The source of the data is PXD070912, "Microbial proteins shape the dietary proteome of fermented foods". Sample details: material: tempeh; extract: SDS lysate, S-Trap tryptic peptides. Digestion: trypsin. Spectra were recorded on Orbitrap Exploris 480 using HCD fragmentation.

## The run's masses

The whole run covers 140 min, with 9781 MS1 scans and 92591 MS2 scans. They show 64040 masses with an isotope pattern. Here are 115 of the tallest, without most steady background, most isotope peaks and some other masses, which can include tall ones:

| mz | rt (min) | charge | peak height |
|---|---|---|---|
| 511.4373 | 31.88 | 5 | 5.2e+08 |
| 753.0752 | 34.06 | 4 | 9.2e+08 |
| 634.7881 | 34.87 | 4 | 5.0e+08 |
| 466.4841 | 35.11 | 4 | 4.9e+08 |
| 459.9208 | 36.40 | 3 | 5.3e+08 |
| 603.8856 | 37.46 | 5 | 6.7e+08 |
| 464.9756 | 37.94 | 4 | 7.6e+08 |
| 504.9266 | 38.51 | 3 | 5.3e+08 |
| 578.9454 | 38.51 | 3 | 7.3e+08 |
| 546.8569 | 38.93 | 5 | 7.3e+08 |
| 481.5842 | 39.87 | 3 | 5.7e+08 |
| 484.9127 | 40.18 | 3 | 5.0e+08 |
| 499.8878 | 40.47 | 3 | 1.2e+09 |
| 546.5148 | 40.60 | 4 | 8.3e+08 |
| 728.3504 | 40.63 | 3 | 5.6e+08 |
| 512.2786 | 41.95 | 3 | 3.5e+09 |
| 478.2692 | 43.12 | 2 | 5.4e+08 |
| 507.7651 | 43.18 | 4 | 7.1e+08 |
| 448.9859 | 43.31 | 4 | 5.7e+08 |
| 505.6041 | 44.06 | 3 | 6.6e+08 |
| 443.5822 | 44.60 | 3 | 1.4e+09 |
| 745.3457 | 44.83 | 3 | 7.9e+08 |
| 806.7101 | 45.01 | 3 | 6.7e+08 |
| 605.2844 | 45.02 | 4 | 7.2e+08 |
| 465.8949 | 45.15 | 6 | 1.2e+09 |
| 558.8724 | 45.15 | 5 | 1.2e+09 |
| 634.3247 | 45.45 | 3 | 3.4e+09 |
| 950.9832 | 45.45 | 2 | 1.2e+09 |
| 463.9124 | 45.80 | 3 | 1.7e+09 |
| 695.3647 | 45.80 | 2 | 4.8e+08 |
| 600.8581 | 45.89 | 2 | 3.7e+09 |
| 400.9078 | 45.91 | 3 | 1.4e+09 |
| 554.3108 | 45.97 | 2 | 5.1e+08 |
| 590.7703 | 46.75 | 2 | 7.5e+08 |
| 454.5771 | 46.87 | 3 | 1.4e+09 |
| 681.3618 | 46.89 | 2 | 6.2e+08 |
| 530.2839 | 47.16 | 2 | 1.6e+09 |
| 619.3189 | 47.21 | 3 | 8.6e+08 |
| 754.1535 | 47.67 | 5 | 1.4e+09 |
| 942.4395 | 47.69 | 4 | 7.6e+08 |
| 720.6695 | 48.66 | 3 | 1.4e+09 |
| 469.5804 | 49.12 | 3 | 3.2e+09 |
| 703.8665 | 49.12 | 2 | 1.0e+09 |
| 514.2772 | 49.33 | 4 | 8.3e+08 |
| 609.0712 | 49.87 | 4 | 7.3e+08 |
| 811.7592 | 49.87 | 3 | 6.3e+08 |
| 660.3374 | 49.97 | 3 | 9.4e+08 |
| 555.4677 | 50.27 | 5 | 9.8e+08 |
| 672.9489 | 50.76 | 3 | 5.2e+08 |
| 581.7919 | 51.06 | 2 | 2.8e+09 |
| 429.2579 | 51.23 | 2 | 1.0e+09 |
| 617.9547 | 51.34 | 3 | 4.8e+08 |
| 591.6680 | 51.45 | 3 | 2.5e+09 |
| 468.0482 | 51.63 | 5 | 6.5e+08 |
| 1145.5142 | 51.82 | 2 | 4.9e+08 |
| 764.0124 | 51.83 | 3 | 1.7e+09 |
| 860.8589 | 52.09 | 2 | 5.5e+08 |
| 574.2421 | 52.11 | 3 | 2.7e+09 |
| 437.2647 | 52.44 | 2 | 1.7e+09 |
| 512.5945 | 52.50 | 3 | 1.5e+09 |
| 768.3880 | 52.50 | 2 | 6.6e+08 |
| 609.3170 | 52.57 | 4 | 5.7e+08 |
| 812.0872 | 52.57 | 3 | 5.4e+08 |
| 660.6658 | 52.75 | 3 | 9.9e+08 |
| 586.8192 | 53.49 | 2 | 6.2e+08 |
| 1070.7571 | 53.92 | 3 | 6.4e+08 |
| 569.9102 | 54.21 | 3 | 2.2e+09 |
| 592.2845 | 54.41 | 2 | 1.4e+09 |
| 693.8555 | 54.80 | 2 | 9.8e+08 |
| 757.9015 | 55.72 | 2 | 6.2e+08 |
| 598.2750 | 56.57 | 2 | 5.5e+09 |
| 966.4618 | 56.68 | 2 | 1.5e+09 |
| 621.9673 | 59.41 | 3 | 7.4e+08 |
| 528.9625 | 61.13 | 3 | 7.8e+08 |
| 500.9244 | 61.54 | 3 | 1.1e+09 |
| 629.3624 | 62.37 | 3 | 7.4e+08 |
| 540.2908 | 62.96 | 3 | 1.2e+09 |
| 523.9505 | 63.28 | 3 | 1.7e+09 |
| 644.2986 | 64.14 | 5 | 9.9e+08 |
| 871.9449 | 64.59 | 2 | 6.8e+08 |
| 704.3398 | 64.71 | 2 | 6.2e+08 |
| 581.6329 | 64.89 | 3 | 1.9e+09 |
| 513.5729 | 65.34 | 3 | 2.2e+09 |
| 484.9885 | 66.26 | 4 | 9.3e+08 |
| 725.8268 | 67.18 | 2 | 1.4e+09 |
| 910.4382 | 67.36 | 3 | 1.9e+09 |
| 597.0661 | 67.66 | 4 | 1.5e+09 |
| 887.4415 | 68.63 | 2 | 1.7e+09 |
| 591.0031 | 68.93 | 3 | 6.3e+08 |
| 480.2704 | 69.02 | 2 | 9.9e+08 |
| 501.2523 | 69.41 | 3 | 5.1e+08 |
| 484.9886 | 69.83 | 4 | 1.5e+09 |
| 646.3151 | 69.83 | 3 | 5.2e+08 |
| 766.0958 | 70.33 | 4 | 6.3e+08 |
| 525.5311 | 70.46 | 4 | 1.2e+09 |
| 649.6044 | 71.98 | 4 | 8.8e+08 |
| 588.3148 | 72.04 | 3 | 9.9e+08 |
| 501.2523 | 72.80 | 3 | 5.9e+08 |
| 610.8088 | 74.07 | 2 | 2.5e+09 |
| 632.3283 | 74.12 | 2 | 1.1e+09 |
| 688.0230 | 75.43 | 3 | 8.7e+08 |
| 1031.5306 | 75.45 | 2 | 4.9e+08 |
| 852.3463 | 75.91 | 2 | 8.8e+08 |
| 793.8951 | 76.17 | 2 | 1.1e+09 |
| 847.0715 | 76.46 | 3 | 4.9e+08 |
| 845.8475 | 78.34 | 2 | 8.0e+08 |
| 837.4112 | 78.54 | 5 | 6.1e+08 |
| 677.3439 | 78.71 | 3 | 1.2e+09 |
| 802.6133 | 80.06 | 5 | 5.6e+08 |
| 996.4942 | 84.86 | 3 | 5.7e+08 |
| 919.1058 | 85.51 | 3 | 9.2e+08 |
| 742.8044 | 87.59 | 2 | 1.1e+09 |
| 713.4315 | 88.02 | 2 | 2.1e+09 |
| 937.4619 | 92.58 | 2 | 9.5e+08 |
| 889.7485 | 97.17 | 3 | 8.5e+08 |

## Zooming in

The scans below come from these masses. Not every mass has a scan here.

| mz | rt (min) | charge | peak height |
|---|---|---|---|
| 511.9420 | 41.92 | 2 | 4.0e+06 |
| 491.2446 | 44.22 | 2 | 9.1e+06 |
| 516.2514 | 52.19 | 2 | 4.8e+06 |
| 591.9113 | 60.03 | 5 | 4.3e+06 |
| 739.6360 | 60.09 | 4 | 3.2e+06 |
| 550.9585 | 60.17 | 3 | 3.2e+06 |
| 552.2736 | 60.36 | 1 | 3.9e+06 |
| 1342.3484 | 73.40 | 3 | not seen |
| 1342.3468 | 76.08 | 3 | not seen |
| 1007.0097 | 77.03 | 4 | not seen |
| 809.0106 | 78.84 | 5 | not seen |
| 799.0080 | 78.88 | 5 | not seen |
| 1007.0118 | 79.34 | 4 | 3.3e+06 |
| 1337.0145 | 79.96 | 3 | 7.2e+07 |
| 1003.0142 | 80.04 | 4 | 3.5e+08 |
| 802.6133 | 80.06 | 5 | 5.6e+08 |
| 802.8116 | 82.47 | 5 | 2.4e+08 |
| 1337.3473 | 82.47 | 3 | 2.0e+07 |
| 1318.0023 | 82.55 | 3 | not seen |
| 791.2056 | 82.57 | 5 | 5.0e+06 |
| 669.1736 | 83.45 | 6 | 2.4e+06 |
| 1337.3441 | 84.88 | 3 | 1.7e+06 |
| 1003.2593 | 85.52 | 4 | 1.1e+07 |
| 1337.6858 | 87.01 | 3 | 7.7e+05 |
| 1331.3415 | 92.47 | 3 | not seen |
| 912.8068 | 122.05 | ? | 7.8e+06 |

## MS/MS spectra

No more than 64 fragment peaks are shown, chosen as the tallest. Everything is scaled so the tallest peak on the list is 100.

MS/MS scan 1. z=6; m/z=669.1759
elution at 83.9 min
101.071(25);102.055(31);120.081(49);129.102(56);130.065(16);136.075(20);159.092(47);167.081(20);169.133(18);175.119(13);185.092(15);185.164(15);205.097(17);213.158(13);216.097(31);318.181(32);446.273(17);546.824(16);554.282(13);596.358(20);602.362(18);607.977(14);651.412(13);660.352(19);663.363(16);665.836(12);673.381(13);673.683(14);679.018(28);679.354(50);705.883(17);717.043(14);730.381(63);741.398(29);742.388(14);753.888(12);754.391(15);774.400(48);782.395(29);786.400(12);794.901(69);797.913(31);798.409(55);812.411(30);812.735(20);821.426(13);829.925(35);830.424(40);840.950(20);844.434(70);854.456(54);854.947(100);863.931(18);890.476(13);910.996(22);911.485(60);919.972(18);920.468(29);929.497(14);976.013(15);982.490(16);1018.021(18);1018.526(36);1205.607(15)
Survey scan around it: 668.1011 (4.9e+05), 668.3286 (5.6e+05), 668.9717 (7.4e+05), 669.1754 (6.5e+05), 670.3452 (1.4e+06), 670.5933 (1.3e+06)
Assigned peaks:
175.119  y1
446.273  y4
602.362  y6
1205.607  y11
829.925  y15^2
798.409  b15^2
854.947  b16^2
911.485  b17^2
976.013  b18^2
1018.021  b19-NH3^2
101.071  imm. Q
102.055  imm. E
120.081  imm. F
159.092  imm. W
830.424  y15^2 13C
1018.526  b19-NH3^2 13C
Plausible peptides:
* LN[+0.9840]ALKPDNRIESEGGLIETWNPNNKPFQC[+57.0215]AGVALSR, 50%
* LNALKPDN[+0.9840]RIESEGGLIETWNPNNKPFQC[+57.0215]AGVALSR, 25%

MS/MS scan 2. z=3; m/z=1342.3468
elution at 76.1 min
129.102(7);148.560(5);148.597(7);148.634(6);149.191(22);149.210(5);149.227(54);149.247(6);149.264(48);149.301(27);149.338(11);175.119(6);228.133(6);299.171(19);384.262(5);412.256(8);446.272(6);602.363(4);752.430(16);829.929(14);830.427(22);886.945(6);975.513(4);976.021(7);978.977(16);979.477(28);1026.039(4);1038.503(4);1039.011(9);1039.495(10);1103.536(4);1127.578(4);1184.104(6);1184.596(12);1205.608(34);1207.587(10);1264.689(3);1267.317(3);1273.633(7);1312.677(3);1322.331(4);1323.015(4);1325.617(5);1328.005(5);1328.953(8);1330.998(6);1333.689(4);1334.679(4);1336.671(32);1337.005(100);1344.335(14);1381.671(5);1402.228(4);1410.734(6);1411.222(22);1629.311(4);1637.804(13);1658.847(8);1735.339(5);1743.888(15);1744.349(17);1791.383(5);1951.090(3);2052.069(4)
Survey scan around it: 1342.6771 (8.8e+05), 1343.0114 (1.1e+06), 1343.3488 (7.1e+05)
Assigned peaks:
175.119  y1
446.272  y4
602.363  y6
1205.608  y11
1333.689  y12
1658.847  y15
829.929  y15^2
886.945  y16^2
1038.503  y18^2
228.133  b2
299.171  b3
412.256  b4
752.430  b7
1264.689  b11
975.513  b18^2
1026.039  b19^2
1184.104  b21^2
1410.734  b25^2
978.977  y17-H2O^2
979.477  y17-NH3^2
1207.587  y21-NH3^2
1402.228  b25-NH3^2
384.262  a4
1336.671  precursor-NH3^3
830.427  y15^2 13C
976.021  b18^2 13C
1039.011  y18^2 13C
1184.596  b21^2 13C
1337.005  precursor-NH3^3 13C
Plausible peptides:
* LNALKPDNRIESEGGLIETW[+15.9949]NPNNKPFQC[+57.0215]AGVALSR, 40%

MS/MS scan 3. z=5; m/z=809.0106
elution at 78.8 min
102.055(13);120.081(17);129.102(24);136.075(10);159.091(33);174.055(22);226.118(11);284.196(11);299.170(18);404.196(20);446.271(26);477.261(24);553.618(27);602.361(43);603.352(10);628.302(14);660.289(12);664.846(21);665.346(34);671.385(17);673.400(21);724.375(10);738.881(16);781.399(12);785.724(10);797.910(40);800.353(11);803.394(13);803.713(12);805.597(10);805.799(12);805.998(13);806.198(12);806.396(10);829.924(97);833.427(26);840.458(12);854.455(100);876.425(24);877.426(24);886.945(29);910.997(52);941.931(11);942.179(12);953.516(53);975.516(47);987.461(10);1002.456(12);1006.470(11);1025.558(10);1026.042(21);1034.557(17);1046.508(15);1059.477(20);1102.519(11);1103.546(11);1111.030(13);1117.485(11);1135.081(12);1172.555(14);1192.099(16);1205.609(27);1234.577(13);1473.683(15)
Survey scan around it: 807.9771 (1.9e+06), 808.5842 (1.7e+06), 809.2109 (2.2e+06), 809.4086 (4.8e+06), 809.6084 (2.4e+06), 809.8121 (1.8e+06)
Assigned peaks:
446.271  y4
602.361  y6
673.400  y7
833.427  y8
1205.609  y11
724.375  y13^2
781.399  y14^2
829.924  y15^2
553.618  y15^3
886.945  y16^2
1046.508  y18^2
1111.030  y19^2
299.170  b3
797.910  b15^2
854.455  b16^2
910.997  b17^2
975.516  b18^2
1026.042  b19^2
1135.081  b20^2
1192.099  b21^2
987.461  y17-NH3^2
1102.519  y19-NH3^2
805.597  precursor-NH3^5
284.196  int. GLI
102.055  imm. E
120.081  imm. F
159.091  imm. W
805.799  precursor-NH3^5 13C
805.998  precursor-NH3^5 13C2
806.198  precursor-NH3^5 13C3
Plausible peptides:
* LNALKPDNRIESEGGLIETW[+31.9898]NPNNKPFQC[+57.0215]AGVALSR, 40%

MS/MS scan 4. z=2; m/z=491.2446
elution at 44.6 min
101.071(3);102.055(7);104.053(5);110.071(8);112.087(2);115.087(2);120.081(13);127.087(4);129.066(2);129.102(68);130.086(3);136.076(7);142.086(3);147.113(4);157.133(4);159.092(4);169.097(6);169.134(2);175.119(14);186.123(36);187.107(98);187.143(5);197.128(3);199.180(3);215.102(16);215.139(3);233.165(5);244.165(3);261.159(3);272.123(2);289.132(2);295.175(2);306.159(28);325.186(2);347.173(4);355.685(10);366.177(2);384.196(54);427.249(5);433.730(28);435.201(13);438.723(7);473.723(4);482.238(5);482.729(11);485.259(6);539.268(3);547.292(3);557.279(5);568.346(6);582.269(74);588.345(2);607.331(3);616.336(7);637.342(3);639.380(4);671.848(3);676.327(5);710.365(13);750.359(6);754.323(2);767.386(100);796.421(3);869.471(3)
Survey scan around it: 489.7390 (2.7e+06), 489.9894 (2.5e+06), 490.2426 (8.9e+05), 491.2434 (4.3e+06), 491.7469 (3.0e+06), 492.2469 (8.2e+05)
Assigned peaks:
175.119  y1
306.159  y2
435.201  y3
582.269  y4
710.365  y5
355.685  y5^2
767.386  y6
384.196  y6^2
433.730  y7^2
215.102  b2
272.123  b3
547.292  b5
676.327  b6
289.132  y2-NH3
347.173  y5-NH3^2
750.359  y6-NH3
187.107  a2
482.238  precursor-H2O^2
482.729  precursor-NH3^2
186.123  int. GK
102.055  imm. E
104.053  imm. M
112.087  imm. R-NH3
120.081  imm. F
Plausible peptides:
* DVGKFEMR, 99%

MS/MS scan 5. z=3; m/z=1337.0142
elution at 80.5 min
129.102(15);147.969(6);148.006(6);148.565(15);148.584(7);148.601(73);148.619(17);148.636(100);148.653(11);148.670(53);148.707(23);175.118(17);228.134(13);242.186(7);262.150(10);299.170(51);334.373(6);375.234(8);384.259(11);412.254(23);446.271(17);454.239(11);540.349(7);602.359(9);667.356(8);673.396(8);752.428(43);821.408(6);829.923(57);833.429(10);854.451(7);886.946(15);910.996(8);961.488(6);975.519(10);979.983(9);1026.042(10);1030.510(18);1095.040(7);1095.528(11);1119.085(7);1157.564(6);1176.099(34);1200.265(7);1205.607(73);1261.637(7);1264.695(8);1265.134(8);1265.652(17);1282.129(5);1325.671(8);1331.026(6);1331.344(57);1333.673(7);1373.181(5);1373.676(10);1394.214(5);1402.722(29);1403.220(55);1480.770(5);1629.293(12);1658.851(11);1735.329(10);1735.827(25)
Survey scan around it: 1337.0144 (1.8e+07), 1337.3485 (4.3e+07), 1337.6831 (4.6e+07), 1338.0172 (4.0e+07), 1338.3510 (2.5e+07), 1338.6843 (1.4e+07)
Assigned peaks:
175.118  y1
262.150  y2
375.234  y3
446.271  y4
602.359  y6
673.396  y7
833.429  y8
961.488  y9
1205.607  y11
667.356  y12^2
1658.851  y15
829.923  y15^2
886.946  y16^2
979.983  y17^2
1030.510  y18^2
1265.134  y23^2
1373.181  y25^2
1629.293  y29^2
1735.329  y31^2
228.134  b2
299.170  b3
412.254  b4
540.349  b5
752.428  b7
1264.695  b11
1480.770  b13
854.451  b16^2
910.996  b17^2
975.519  b18^2
1026.042  b19^2
1119.085  b20^2
1176.099  b21^2
1402.722  b25^2
821.408  y15-NH3^2
1394.214  b25-NH3^2
384.259  a4
1331.344  precursor-NH3^3
242.186  int. LK
454.239  int. PNNK
1373.676  y25^2 13C
1403.220  b25^2 13C
1735.827  y31^2 13C
Plausible peptides:
* LNALKPDNRIESEGGLIETWNPNNKPFQC[+57.0215]AGVALSR, 99%

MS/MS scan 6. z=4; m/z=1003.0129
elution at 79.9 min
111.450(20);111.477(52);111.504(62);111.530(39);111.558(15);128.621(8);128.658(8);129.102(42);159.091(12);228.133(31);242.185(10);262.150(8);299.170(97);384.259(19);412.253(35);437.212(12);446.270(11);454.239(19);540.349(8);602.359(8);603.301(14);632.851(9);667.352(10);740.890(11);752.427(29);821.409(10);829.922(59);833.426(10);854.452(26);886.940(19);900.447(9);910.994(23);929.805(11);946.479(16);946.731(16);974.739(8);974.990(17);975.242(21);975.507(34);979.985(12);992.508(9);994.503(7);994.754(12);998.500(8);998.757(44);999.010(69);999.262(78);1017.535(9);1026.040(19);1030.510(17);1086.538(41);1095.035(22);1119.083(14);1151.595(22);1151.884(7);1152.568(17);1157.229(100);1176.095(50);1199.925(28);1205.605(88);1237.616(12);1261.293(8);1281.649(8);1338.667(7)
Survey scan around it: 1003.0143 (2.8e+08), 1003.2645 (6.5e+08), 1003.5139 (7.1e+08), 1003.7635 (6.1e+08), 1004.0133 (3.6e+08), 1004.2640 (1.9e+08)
The same neutral mass as scan 5, at another charge. Recurring here: scan 5's y6, y8, y11, y12^2, y15^2, y16^2, y17^2 and y18^2.
Assigned peaks:
262.150  y2
446.270  y4
602.359  y6
833.426  y8
1205.605  y11
603.301  y11^2
667.352  y12^2
829.922  y15^2
886.940  y16^2
979.985  y17^2
1030.510  y18^2
1095.035  y19^2
1086.538  y29^3
1157.229  y31^3
1199.925  y32^3
1237.616  y33^3
1261.293  y34^3
974.739  y35^4
228.133  b2
299.170  b3
412.253  b4
540.349  b5
752.427  b7
632.851  b11^2
740.890  b13^2
854.452  b16^2
910.994  b17^2
975.507  b18^2
1026.040  b19^2
1119.083  b20^2
1176.095  b21^2
1281.649  b23^2
1338.667  b24^2
821.409  y15-NH3^2
384.259  a4
998.500  precursor-H2O^4
998.757  precursor-NH3^4
242.185  int. LK
454.239  int. PNNK
159.091  imm. W
974.990  y35^4 13C
975.242  y35^4 13C2
999.010  precursor-NH3^4 13C
999.262  precursor-NH3^4 13C2
Plausible peptides:
* LNALKPDNRIESEGGLIETWNPNNKPFQC[+57.0215]AGVALSR, 99%

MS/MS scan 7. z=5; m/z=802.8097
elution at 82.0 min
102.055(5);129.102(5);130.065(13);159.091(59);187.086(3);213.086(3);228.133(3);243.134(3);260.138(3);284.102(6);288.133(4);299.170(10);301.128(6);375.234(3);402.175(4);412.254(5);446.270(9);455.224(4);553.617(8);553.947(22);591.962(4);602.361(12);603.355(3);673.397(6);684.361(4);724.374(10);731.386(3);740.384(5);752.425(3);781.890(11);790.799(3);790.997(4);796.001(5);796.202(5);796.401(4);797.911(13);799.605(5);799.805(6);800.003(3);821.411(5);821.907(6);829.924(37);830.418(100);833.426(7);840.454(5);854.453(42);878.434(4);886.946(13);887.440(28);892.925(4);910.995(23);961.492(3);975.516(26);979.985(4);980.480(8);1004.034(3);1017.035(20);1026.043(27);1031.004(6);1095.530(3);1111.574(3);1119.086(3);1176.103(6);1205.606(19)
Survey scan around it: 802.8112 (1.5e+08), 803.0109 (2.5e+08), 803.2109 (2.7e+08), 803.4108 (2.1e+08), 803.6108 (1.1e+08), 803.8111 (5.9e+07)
Against scan 6, this peptide measures about 0.99 Da heavier. The peaks in common include that scan's b18^2, b19^2, b20^2, b21^2, y4, y6, y8 and y11. Moved by the same mass, divided by the ion's charge: scan 6's y15^2 to 830.418, y16^2 to 887.440, y17^2 to 980.480, y18^2 to 1031.004, y19^2 to 1095.530.
Assigned peaks:
375.234  y3
446.270  y4
602.361  y6
673.397  y7
833.426  y8
961.492  y9
1205.606  y11
724.374  y13^2
781.890  y14^2
830.418  y15^2
553.947  y15^3
887.440  y16^2
591.962  y16^3
980.480  y17^2
1031.004  y18^2
1095.530  y19^2
228.133  b2
299.170  b3
412.254  b4
752.425  b7
797.911  b15^2
854.453  b16^2
910.995  b17^2
975.516  b18^2
1026.043  b19^2
684.361  b19^3
1119.086  b20^2
1176.103  b21^2
821.411  y15-H2O^2
821.907  y15-NH3^2
878.434  y16-H2O^2
1017.035  b19-H2O^2
213.086  int. PD
243.134  int. IE
260.138  int. TW-CO
288.133  int. TW
301.128  int. WN
402.175  int. TWN
455.224  int. KPDN
102.055  imm. E
159.091  imm. W
Plausible peptides:
* LNALKPDNRIESEGGLIETWNPN[+0.9840]NKPFQC[+57.0215]AGVALSR, 80%
* LNALKPDNRIESEGGLIETWNPNN[+0.9840]KPFQC[+57.0215]AGVALSR, 15%

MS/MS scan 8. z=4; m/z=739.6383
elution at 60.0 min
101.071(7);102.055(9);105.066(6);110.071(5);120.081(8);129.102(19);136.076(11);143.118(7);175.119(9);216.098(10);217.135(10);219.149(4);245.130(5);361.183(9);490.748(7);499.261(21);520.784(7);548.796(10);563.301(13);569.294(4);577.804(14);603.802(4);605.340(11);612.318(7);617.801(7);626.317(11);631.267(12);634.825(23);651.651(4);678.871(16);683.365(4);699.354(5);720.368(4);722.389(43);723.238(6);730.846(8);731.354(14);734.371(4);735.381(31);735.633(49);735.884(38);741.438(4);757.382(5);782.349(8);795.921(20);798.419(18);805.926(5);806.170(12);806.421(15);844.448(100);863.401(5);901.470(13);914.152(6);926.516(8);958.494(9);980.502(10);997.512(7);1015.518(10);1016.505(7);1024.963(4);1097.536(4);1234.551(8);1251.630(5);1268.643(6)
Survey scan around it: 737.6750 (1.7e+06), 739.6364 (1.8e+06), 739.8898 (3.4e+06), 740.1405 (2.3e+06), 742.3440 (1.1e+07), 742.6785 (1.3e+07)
Assigned peaks:
175.119  y1
997.512  y8
499.261  y8^2
548.796  y9^2
605.340  y10^2
678.871  y11^2
722.389  y12^2
795.921  y13^2
844.448  y14^2
563.301  y14^3
901.470  y15^2
958.494  y16^2
1015.518  y17^2
914.152  y23^3
216.098  b2
699.354  b6
798.419  b7
926.516  b8
520.784  b9^2
577.804  b10^2
1268.643  b11
634.825  b11^2
490.748  y8-NH3^2
569.294  b10-NH3^2
626.317  b11-NH3^2
735.381  precursor-NH3^4
217.135  int. PF-CO
245.130  int. PF
101.071  imm. Q
102.055  imm. E
120.081  imm. F
735.633  precursor-NH3^4 13C
735.884  precursor-NH3^4 13C2
Plausible peptides:
* SQQARQVKNNNPFSFLVPPQESQRR, 99%

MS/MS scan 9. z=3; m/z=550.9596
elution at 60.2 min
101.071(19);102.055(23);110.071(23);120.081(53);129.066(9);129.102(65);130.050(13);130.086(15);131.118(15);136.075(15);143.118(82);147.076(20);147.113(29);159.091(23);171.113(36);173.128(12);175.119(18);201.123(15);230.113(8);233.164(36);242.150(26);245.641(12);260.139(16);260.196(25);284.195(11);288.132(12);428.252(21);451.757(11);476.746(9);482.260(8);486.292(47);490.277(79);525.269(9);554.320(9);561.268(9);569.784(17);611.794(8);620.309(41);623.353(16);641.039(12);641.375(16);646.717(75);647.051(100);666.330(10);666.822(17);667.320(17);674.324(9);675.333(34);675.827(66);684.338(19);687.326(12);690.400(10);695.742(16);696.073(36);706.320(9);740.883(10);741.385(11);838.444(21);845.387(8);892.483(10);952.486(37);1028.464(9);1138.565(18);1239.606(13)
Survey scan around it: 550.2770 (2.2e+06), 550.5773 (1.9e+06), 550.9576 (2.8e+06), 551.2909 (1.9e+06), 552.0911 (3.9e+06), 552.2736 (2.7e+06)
Assigned peaks:
147.113  y1
260.196  y2
486.292  y4
623.353  y5
838.444  y7
952.486  y8
476.746  y8^2
1138.565  y9
569.784  y9^2
1239.606  y10
620.309  y10^2
684.338  y11^2
740.883  y12^2
171.113  b2
284.195  b3
129.102  y1-H2O
130.086  y1-NH3
561.268  y9-NH3^2
611.794  y10-NH3^2
675.333  y11-H2O^2
675.827  y11-NH3^2
687.326  b12-H2O^2
143.118  a2
230.113  int. QT
242.150  int. IQ
260.139  int. TW-CO
288.132  int. TW
101.071  imm. Q
102.055  imm. E
110.071  imm. H
159.091  imm. W
741.385  y12^2 13C
Plausible peptides:
* GLIQTWNSQHPELK, 99%

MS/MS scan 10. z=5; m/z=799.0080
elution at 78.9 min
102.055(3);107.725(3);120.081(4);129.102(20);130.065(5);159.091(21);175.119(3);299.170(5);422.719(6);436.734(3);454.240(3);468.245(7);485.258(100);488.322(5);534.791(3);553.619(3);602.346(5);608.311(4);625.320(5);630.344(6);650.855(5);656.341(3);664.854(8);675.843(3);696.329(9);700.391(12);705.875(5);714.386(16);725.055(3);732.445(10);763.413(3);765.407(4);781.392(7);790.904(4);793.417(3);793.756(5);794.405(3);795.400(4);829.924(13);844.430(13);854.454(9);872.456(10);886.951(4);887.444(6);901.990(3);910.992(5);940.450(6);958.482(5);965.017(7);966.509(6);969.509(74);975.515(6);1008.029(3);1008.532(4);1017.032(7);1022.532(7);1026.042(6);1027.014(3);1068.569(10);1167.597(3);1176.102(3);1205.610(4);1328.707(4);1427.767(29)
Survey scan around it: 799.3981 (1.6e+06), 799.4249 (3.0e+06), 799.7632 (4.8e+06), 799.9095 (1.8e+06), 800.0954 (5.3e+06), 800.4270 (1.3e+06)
Assigned peaks: -
Plausible peptides: no reliable match

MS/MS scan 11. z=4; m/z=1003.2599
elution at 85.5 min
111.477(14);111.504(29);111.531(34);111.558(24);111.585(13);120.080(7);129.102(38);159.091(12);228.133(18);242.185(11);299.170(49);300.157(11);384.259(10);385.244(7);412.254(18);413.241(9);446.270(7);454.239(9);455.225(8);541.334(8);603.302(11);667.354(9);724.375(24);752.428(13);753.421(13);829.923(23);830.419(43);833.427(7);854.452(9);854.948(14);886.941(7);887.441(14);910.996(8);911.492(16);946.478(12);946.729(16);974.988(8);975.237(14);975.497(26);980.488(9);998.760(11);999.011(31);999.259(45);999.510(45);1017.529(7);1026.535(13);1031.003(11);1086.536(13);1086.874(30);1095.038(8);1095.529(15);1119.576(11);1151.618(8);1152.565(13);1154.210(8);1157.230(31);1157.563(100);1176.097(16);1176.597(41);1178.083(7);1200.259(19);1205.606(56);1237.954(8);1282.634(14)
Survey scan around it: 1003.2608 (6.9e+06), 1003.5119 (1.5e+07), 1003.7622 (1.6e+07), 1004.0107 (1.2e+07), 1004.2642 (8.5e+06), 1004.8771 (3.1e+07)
Assigned peaks:
446.270  y4
833.427  y8
1205.606  y11
603.302  y11^2
667.354  y12^2
724.375  y13^2
830.419  y15^2
887.441  y16^2
1031.003  y18^2
1095.529  y19^2
1086.874  y29^3
1157.563  y31^3
1200.259  y32^3
1237.954  y33^3
946.478  y34^4
974.988  y35^4
228.133  b2
299.170  b3
412.254  b4
752.428  b7
854.452  b16^2
910.996  b17^2
1176.097  b21^2
1017.529  b19-NH3^2
384.259  a4
998.760  precursor-H2O^4
999.011  precursor-NH3^4
242.185  int. LK
413.241  int. GLIE
455.225  int. KPDN
120.080  imm. F
159.091  imm. W
854.948  b16^2 13C
911.492  b17^2 13C
946.729  y34^4 13C
975.237  y35^4 13C
999.259  precursor-NH3^4 13C
999.510  precursor-NH3^4 13C2
1176.597  b21^2 13C
Plausible peptides:
* LNALKPDNRIESEGGLIETWNPN[+0.9840]NKPFQC[+57.0215]AGVALSR, 35%
* LNALKPDN[+0.9840]RIESEGGLIETWNPNNKPFQC[+57.0215]AGVALSR, 15%
* LNALKPDNRIESEGGLIETWN[+0.9840]PNNKPFQC[+57.0215]AGVALSR, 15%
* LNALKPDNRIESEGGLIETWNPNN[+0.9840]KPFQC[+57.0215]AGVALSR, 5%

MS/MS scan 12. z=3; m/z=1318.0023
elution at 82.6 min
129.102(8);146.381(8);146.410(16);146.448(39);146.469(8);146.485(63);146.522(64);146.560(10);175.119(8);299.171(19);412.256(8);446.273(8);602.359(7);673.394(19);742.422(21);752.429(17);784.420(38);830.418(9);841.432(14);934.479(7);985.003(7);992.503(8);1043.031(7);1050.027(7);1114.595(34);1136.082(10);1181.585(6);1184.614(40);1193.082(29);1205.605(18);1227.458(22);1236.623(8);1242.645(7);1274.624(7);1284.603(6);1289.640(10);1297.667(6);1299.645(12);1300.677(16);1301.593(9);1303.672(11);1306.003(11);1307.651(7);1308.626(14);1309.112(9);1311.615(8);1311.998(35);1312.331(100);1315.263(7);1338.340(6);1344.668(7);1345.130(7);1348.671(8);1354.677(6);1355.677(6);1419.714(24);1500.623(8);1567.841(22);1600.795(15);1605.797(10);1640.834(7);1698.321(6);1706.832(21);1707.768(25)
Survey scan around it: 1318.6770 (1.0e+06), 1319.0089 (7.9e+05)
Compared with scan 5, this peptide measures about 57.04 Da lighter. Recurring here: that scan's b3, b4, b7, y1, y4, y6 and y7. Shifted by that mass, divided by the ion's charge: that scan's y23^2 to 1236.623, y25^2 to 1344.668, y29^2 to 1600.795, y31^2 to 1706.832.
Assigned peaks:
175.119  y1
446.273  y4
602.359  y6
673.394  y7
1236.623  y23^2
1344.668  y25^2
1600.795  y29^2
1706.832  y31^2
299.171  b3
412.256  b4
752.429  b7
1698.321  y31-NH3^2
1311.998  precursor-H2O^3
1312.331  precursor-NH3^3
Plausible peptides:
* LNALKPDNRIESEGGLIETWNPNNKPFQCAGVALSR, 90%

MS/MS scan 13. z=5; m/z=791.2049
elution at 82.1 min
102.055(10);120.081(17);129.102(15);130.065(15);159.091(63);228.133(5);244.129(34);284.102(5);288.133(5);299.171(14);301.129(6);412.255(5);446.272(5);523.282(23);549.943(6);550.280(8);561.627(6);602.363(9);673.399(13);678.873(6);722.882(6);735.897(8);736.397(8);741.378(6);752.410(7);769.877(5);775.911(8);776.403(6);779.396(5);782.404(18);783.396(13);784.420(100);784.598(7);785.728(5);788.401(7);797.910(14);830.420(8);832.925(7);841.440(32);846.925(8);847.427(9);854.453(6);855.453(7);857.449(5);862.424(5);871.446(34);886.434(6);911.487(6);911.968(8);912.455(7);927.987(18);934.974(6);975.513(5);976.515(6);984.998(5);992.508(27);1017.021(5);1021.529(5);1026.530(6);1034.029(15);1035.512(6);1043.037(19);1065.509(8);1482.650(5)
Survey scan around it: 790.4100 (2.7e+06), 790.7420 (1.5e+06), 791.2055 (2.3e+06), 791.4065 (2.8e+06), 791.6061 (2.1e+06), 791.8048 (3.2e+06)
The same neutral mass as scan 12, at another charge and at about the same time. Shared peaks include that scan's b3, b4, y4, y6 and y7.
Assigned peaks:
446.272  y4
602.363  y6
673.399  y7
776.403  y8
228.133  b2
299.171  b3
412.255  b4
797.910  b15^2
854.453  b16^2
975.513  b18^2
102.055  imm. E
120.081  imm. F
159.091  imm. W
Plausible peptides:
* LNALKPDNRIESEGGLIETWNPNNKPFQCAGVALSR, 90%

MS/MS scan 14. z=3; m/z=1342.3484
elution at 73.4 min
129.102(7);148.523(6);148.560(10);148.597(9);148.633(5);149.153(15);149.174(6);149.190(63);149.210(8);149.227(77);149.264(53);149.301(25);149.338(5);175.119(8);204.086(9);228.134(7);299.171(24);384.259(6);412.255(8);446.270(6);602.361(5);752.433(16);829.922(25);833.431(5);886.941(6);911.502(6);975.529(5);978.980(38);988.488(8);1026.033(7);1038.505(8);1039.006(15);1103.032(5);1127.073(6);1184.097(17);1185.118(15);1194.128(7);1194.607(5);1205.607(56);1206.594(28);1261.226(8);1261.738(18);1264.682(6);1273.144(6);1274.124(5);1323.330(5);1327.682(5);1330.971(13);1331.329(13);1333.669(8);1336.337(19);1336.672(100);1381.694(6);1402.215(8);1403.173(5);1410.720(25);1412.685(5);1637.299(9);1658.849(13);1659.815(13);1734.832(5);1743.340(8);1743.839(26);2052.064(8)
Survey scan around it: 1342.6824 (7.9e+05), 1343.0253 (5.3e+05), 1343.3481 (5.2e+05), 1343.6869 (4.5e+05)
Assigned peaks:
175.119  y1
446.270  y4
602.361  y6
833.431  y8
1205.607  y11
1658.849  y15
829.922  y15^2
886.941  y16^2
1038.505  y18^2
1103.032  y19^2
1273.144  y23^2
1637.299  y29^2
1743.340  y31^2
228.134  b2
299.171  b3
412.255  b4
752.433  b7
1264.682  b11
975.529  b18^2
1026.033  b19^2
1127.073  b20^2
1184.097  b21^2
1410.720  b25^2
978.980  y17-H2O^2
1734.832  y31-NH3^2
1402.215  b25-NH3^2
384.259  a4
1336.337  precursor-H2O^3
1336.672  precursor-NH3^3
1039.006  y18^2 13C
1743.839  y31^2 13C
Plausible peptides:
* LNALKPDNRIESEGGLIETW[+15.9949]NPNNKPFQC[+57.0215]AGVALSR, 40%

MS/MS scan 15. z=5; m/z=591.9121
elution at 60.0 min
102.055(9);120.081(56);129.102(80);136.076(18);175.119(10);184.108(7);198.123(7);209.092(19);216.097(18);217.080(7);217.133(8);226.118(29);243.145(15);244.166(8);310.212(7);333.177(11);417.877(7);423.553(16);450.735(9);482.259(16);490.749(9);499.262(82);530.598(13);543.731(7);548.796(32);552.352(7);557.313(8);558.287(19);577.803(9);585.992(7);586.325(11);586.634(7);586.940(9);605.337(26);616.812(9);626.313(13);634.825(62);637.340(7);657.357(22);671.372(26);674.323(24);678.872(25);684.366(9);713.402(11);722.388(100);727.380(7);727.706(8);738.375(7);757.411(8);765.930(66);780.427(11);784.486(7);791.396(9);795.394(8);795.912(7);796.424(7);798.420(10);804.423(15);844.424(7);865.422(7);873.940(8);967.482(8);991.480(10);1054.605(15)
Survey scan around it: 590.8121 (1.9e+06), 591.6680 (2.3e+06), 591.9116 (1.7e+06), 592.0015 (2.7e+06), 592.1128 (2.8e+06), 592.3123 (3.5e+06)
The same neutral mass as scan 8, at another charge and at about the same time. Recurring here: that scan's b10^2, b11^2, y1, y8^2, y9^2, y10^2, y11^2 and y12^2.
Assigned peaks:
175.119  y1
450.735  y7^2
499.262  y8^2
333.177  y8^3
548.796  y9^2
605.337  y10^2
678.872  y11^2
722.388  y12^2
216.097  b2
798.420  b7
577.803  b10^2
634.825  b11^2
423.553  b11^3
873.940  b15^2
490.749  y8-NH3^2
626.313  b11-NH3^2
791.396  b14-H2O^2
865.422  b15-NH3^2
198.123  int. PQ-CO
217.080  int. ES
226.118  int. PQ
243.145  int. KN
310.212  int. LVP
102.055  imm. E
120.081  imm. F
Plausible peptides:
* SQQARQVKNNNPFSFLVPPQESQRR, 99%

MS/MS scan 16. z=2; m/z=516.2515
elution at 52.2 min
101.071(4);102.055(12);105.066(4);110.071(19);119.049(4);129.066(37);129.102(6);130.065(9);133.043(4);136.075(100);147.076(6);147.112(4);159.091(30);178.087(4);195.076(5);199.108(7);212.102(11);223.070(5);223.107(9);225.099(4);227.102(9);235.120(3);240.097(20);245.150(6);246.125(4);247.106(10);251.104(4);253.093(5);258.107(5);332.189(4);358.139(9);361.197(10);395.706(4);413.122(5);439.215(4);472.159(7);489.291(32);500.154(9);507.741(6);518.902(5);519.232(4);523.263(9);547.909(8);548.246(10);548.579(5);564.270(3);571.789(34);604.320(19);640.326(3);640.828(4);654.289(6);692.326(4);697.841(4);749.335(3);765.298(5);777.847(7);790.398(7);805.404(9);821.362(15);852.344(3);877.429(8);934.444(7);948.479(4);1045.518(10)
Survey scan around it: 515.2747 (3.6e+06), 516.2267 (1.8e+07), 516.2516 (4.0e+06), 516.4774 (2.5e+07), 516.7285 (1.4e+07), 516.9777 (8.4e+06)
Assigned peaks:
147.112  y1
564.270  y4
692.326  y5
805.404  y6
934.444  y7
227.102  b2
129.102  y1-H2O
199.108  a2
507.741  precursor-NH3^2
101.071  imm. Q
102.055  imm. E
133.043  imm. C(cam)
159.091  imm. W
Plausible peptides:
* PELQAC[+57.0215]WK, 75%

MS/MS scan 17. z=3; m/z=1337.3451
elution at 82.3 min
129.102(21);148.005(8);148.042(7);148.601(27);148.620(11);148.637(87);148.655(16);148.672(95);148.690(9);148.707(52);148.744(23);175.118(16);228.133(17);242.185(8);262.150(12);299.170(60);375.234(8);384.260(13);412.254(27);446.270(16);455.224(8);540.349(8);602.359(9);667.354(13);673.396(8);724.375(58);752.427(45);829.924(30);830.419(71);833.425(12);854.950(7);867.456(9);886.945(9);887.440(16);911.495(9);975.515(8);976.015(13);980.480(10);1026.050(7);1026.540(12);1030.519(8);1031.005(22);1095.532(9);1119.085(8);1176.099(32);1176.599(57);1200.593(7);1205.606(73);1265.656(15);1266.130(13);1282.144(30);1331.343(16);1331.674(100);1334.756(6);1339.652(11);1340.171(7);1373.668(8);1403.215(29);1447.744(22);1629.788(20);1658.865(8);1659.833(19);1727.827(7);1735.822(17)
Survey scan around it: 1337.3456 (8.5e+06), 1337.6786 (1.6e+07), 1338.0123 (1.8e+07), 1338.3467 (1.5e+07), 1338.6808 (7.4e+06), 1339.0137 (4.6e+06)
Relative to scan 6, this peptide measures about 0.99 Da heavier. Recurring here: that scan's b20^2, b21^2, y2, y4, y6, y8, y11 and y12^2. Shifted by that mass, divided by the ion's charge: scan 6's b23^2 to 1282.144, y15^2 to 830.419, y16^2 to 887.440, y17^2 to 980.480, y18^2 to 1031.005.
Assigned peaks:
175.118  y1
262.150  y2
375.234  y3
446.270  y4
602.359  y6
673.396  y7
833.425  y8
1205.606  y11
667.354  y12^2
1447.744  y13
724.375  y13^2
1659.833  y15
830.419  y15^2
887.440  y16^2
980.480  y17^2
1031.005  y18^2
1095.532  y19^2
1373.668  y25^2
1629.788  y29^2
1735.822  y31^2
228.133  b2
299.170  b3
412.254  b4
540.349  b5
752.427  b7
975.515  b18^2
1026.050  b19^2
1119.085  b20^2
1176.099  b21^2
1282.144  b23^2
1403.215  b25^2
384.260  a4
1331.343  precursor-H2O^3
1331.674  precursor-NH3^3
242.185  int. LK
455.224  int. KPDN
976.015  b18^2 13C
1176.599  b21^2 13C
Plausible peptides:
* LNALKPDNRIESEGGLIETWNPN[+0.9840]NKPFQC[+57.0215]AGVALSR, 95%

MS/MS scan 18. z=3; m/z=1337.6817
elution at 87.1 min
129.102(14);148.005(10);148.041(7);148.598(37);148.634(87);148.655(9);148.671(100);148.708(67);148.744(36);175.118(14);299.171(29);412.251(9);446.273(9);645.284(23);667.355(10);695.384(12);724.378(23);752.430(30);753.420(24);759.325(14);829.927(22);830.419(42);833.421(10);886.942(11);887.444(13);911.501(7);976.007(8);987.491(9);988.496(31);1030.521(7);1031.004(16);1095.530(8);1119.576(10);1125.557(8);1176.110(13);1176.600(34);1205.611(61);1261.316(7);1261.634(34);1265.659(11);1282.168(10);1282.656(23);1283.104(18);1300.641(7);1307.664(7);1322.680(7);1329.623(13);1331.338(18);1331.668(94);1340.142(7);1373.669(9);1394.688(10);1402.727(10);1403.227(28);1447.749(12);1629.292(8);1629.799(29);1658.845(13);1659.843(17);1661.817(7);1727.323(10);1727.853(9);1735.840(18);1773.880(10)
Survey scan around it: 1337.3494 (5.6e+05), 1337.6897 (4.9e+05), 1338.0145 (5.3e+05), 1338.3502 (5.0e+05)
Assigned peaks:
175.118  y1
446.273  y4
833.421  y8
1205.611  y11
667.355  y12^2
1447.749  y13
724.378  y13^2
1659.843  y15
830.419  y15^2
1773.880  y16
887.444  y16^2
1031.004  y18^2
1095.530  y19^2
1373.669  y25^2
1629.799  y29^2
1735.840  y31^2
1261.634  y34^3
299.171  b3
412.251  b4
752.430  b7
1176.110  b21^2
1282.168  b23^2
1403.227  b25^2
1727.323  y31-NH3^2
1394.688  b25-NH3^2
1331.338  precursor-H2O^3
1331.668  precursor-NH3^3
Plausible peptides:
* LNALKPDNRIESEGGLIETWNPN[+0.9840]NKPFQC[+57.0215]AGVALSR selected as M+1, 80%
* LN[+0.9840]ALKPDNRIESEGGLIETWNPN[+0.9840]NKPFQC[+57.0215]AGVALSR, 5%

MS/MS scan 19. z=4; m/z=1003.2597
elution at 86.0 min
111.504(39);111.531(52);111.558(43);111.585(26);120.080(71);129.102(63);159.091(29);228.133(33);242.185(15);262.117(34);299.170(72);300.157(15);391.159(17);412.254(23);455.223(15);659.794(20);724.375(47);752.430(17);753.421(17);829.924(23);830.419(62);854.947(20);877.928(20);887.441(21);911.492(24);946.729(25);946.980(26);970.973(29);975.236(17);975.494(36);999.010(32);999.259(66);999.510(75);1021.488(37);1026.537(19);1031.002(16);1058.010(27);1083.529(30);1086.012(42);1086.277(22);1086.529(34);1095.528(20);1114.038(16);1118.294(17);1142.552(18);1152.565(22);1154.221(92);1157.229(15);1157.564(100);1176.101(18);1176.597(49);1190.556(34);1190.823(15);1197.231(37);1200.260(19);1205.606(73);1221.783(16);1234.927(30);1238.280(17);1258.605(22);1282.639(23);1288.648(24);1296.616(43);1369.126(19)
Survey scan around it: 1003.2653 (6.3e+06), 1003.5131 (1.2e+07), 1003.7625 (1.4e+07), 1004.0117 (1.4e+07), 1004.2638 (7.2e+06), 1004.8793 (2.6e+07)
Assigned peaks:
1205.606  y11
724.375  y13^2
830.419  y15^2
887.441  y16^2
1031.002  y18^2
1095.528  y19^2
1157.564  y31^3
1200.260  y32^3
228.133  b2
299.170  b3
412.254  b4
752.430  b7
1176.101  b21^2
1086.529  y19-H2O^2
999.010  precursor-NH3^4
455.223  int. KPDN
120.080  imm. F
159.091  imm. W
999.259  precursor-NH3^4 13C
999.510  precursor-NH3^4 13C2
1176.597  b21^2 13C
Plausible peptides:
* LNALKPDNRIESEGGLIETWNPN[+0.9840]NKPFQC[+57.0215]AGVALSR, 45%
* LNALKPDN[+0.9840]RIESEGGLIETWNPNNKPFQC[+57.0215]AGVALSR, 20%
* LNALKPDNRIESEGGLIETWN[+0.9840]PNNKPFQC[+57.0215]AGVALSR, 10%
* LNALKPDNRIESEGGLIETWNPNN[+0.9840]KPFQC[+57.0215]AGVALSR, 10%

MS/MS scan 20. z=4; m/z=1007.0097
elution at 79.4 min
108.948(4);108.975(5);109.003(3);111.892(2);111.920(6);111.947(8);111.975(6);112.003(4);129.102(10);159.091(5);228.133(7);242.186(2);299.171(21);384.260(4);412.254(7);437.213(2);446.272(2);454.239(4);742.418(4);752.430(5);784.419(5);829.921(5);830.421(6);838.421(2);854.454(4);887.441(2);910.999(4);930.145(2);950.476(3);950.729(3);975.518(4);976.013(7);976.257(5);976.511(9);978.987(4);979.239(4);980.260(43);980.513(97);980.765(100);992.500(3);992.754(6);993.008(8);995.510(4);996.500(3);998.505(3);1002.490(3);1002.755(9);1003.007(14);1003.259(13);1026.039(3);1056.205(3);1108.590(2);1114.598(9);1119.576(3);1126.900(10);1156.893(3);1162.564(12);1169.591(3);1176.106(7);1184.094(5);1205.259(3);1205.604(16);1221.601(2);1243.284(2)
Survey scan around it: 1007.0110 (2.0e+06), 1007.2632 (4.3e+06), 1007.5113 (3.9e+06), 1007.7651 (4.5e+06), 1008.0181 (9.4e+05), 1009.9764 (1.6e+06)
Assigned peaks:
446.272  y4
1205.604  y11
829.921  y15^2
1162.564  y31^3
1205.259  y32^3
228.133  b2
299.171  b3
412.254  b4
752.430  b7
854.454  b16^2
910.999  b17^2
975.518  b18^2
1026.039  b19^2
1184.094  b21^2
978.987  y17-H2O^2
384.260  a4
1002.755  precursor-NH3^4
454.239  int. PNNK
159.091  imm. W
830.421  y15^2 13C
976.013  b18^2 13C
976.511  b18^2 13C2
1003.007  precursor-NH3^4 13C
1003.259  precursor-NH3^4 13C2
Plausible peptides:
* LNALKPDNRIESEGGLIETW[+15.9949]NPNNKPFQC[+57.0215]AGVALSR, 40%

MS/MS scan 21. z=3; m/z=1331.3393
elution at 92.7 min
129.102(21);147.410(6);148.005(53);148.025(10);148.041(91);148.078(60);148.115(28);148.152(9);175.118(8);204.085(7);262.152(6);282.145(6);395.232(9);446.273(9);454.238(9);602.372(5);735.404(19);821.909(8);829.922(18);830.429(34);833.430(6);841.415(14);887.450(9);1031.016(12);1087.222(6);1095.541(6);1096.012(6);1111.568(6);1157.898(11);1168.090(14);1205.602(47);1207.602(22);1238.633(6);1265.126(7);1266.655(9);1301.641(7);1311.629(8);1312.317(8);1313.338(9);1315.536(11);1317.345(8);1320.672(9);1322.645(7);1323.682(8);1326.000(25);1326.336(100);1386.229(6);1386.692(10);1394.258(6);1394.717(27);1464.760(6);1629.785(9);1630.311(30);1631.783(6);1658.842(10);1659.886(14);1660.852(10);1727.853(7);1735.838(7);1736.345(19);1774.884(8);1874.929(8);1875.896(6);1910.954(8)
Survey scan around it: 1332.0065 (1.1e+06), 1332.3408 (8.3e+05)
Assigned peaks:
175.118  y1
262.152  y2
446.273  y4
602.372  y6
833.430  y8
1205.602  y11
1658.842  y15
829.922  y15^2
1265.126  y23^2
282.145  b3
395.232  b4
735.404  b7
1320.672  y24-H2O^2
1207.602  b22-NH3^2
830.429  y15^2 13C
Plausible peptides:
* LN[-17.0265]ALKPDNRIESEGGLIETWNPNNKPFQC[+57.0215]AGVALSR, 35%

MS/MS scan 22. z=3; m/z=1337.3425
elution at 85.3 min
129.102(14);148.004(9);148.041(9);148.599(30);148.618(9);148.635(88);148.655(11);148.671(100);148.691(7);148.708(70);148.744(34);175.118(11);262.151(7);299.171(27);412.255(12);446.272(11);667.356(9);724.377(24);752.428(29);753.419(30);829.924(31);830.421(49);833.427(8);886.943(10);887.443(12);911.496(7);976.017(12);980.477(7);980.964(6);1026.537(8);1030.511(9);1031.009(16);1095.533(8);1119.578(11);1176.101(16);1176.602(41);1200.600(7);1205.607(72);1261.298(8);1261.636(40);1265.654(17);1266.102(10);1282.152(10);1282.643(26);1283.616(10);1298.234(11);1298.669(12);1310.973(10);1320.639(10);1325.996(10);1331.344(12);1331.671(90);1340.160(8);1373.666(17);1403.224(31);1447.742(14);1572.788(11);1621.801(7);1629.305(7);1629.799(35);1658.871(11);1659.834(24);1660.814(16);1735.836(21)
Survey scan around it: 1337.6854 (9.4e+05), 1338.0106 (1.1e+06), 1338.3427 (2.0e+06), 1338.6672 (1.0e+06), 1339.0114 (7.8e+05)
Same precursor as scan 17, but 3 min later. Recurring here: scan 17's y15^2, y16^2, y17^2, y18^2, y19^2, y25^2, y29^2 and y31^2.
Assigned peaks:
175.118  y1
262.151  y2
446.272  y4
833.427  y8
1205.607  y11
667.356  y12^2
1447.742  y13
724.377  y13^2
1659.834  y15
830.421  y15^2
887.443  y16^2
980.477  y17^2
1031.009  y18^2
1095.533  y19^2
1373.666  y25^2
1572.788  y28^2
1629.799  y29^2
1735.836  y31^2
1261.636  y34^3
299.171  b3
412.255  b4
752.428  b7
1176.101  b21^2
1282.152  b23^2
1403.224  b25^2
1660.814  b29-NH3^2
1331.344  precursor-H2O^3
1331.671  precursor-NH3^3
1176.602  b21^2 13C
1282.643  b23^2 13C
Plausible peptides:
* LNALKPDNRIESEGGLIETWNPN[+0.9840]NKPFQC[+57.0215]AGVALSR, 90%

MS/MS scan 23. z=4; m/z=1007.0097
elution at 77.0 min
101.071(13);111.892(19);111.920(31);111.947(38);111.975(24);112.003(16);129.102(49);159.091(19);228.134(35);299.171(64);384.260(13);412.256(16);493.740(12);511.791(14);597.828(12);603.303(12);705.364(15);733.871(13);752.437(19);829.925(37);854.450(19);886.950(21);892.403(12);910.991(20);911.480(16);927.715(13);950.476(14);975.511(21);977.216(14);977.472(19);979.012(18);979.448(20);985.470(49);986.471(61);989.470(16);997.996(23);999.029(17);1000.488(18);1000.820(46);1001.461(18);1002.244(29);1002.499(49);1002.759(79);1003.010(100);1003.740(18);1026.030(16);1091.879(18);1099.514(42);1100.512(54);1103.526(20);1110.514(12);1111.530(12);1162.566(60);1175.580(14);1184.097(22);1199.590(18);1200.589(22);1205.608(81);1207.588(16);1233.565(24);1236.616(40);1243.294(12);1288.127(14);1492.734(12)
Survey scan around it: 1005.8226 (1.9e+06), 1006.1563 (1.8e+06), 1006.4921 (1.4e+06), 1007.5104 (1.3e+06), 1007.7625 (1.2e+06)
Assigned peaks:
1205.608  y11
603.303  y11^2
829.925  y15^2
886.950  y16^2
1091.879  y29^3
1162.566  y31^3
228.134  b2
299.171  b3
412.256  b4
752.437  b7
511.791  b9^2
854.450  b16^2
910.991  b17^2
975.511  b18^2
1026.030  b19^2
1184.097  b21^2
1207.588  y21-NH3^2
1175.580  b21-NH3^2
384.260  a4
1002.499  precursor-H2O^4
1002.759  precursor-NH3^4
101.071  imm. Q
159.091  imm. W
1003.010  precursor-NH3^4 13C
Plausible peptides:
* LNALKPDNRIESEGGLIETW[+15.9949]NPNNKPFQC[+57.0215]AGVALSR, 40%

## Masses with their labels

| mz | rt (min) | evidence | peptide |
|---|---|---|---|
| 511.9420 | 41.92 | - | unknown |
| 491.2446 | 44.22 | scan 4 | DVGKFEMR |
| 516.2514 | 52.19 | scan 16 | PELQAC[+57.0215]WK (uncertain) |
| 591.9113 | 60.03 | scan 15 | SQQARQVKNNNPFSFLVPPQESQRR |
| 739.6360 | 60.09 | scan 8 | SQQARQVKNNNPFSFLVPPQESQRR |
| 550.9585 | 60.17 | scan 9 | GLIQTWNSQHPELK |
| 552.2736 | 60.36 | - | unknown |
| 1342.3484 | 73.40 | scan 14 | LNALKPDNRIESEGGLIETW[+15.9949]NPNNKPFQC[+57.0215]AGVALSR (only a guess) |
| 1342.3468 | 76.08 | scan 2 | LNALKPDNRIESEGGLIETW[+15.9949]NPNNKPFQC[+57.0215]AGVALSR (only a guess) |
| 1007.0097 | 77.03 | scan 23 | LNALKPDNRIESEGGLIETW[+15.9949]NPNNKPFQC[+57.0215]AGVALSR (only a guess) |
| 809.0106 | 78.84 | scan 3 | LNALKPDNRIESEGGLIETW[+31.9898]NPNNKPFQC[+57.0215]AGVALSR (only a guess) |
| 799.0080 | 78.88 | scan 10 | unknown |
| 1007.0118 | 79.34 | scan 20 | LNALKPDNRIESEGGLIETW[+15.9949]NPNNKPFQC[+57.0215]AGVALSR (only a guess) |
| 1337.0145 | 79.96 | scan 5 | LNALKPDNRIESEGGLIETWNPNNKPFQC[+57.0215]AGVALSR |
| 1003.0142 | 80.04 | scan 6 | LNALKPDNRIESEGGLIETWNPNNKPFQC[+57.0215]AGVALSR |
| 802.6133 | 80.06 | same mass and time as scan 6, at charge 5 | LNALKPDNRIESEGGLIETWNPNNKPFQC[+57.0215]AGVALSR |
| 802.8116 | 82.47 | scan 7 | LNALKPDNRIESEGGLIETWNPN[+0.9840]NKPFQC[+57.0215]AGVALSR (site uncertain) |
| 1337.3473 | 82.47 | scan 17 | LNALKPDNRIESEGGLIETWNPN[+0.9840]NKPFQC[+57.0215]AGVALSR |
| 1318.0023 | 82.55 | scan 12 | LNALKPDNRIESEGGLIETWNPNNKPFQCAGVALSR |
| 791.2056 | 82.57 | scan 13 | LNALKPDNRIESEGGLIETWNPNNKPFQCAGVALSR |
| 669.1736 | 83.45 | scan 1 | LN[+0.9840]ALKPDNRIESEGGLIETWNPNNKPFQC[+57.0215]AGVALSR (uncertain) |
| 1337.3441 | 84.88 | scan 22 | LNALKPDNRIESEGGLIETWNPN[+0.9840]NKPFQC[+57.0215]AGVALSR |
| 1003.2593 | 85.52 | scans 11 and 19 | LNALKPDNRIESEGGLIETWNPN[+0.9840]NKPFQC[+57.0215]AGVALSR (site uncertain) |
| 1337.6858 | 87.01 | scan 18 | LNALKPDNRIESEGGLIETWNPN[+0.9840]NKPFQC[+57.0215]AGVALSR selected as M+1 (uncertain) |
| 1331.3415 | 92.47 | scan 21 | LN[-17.0265]ALKPDNRIESEGGLIETWNPNNKPFQC[+57.0215]AGVALSR (only a guess) |
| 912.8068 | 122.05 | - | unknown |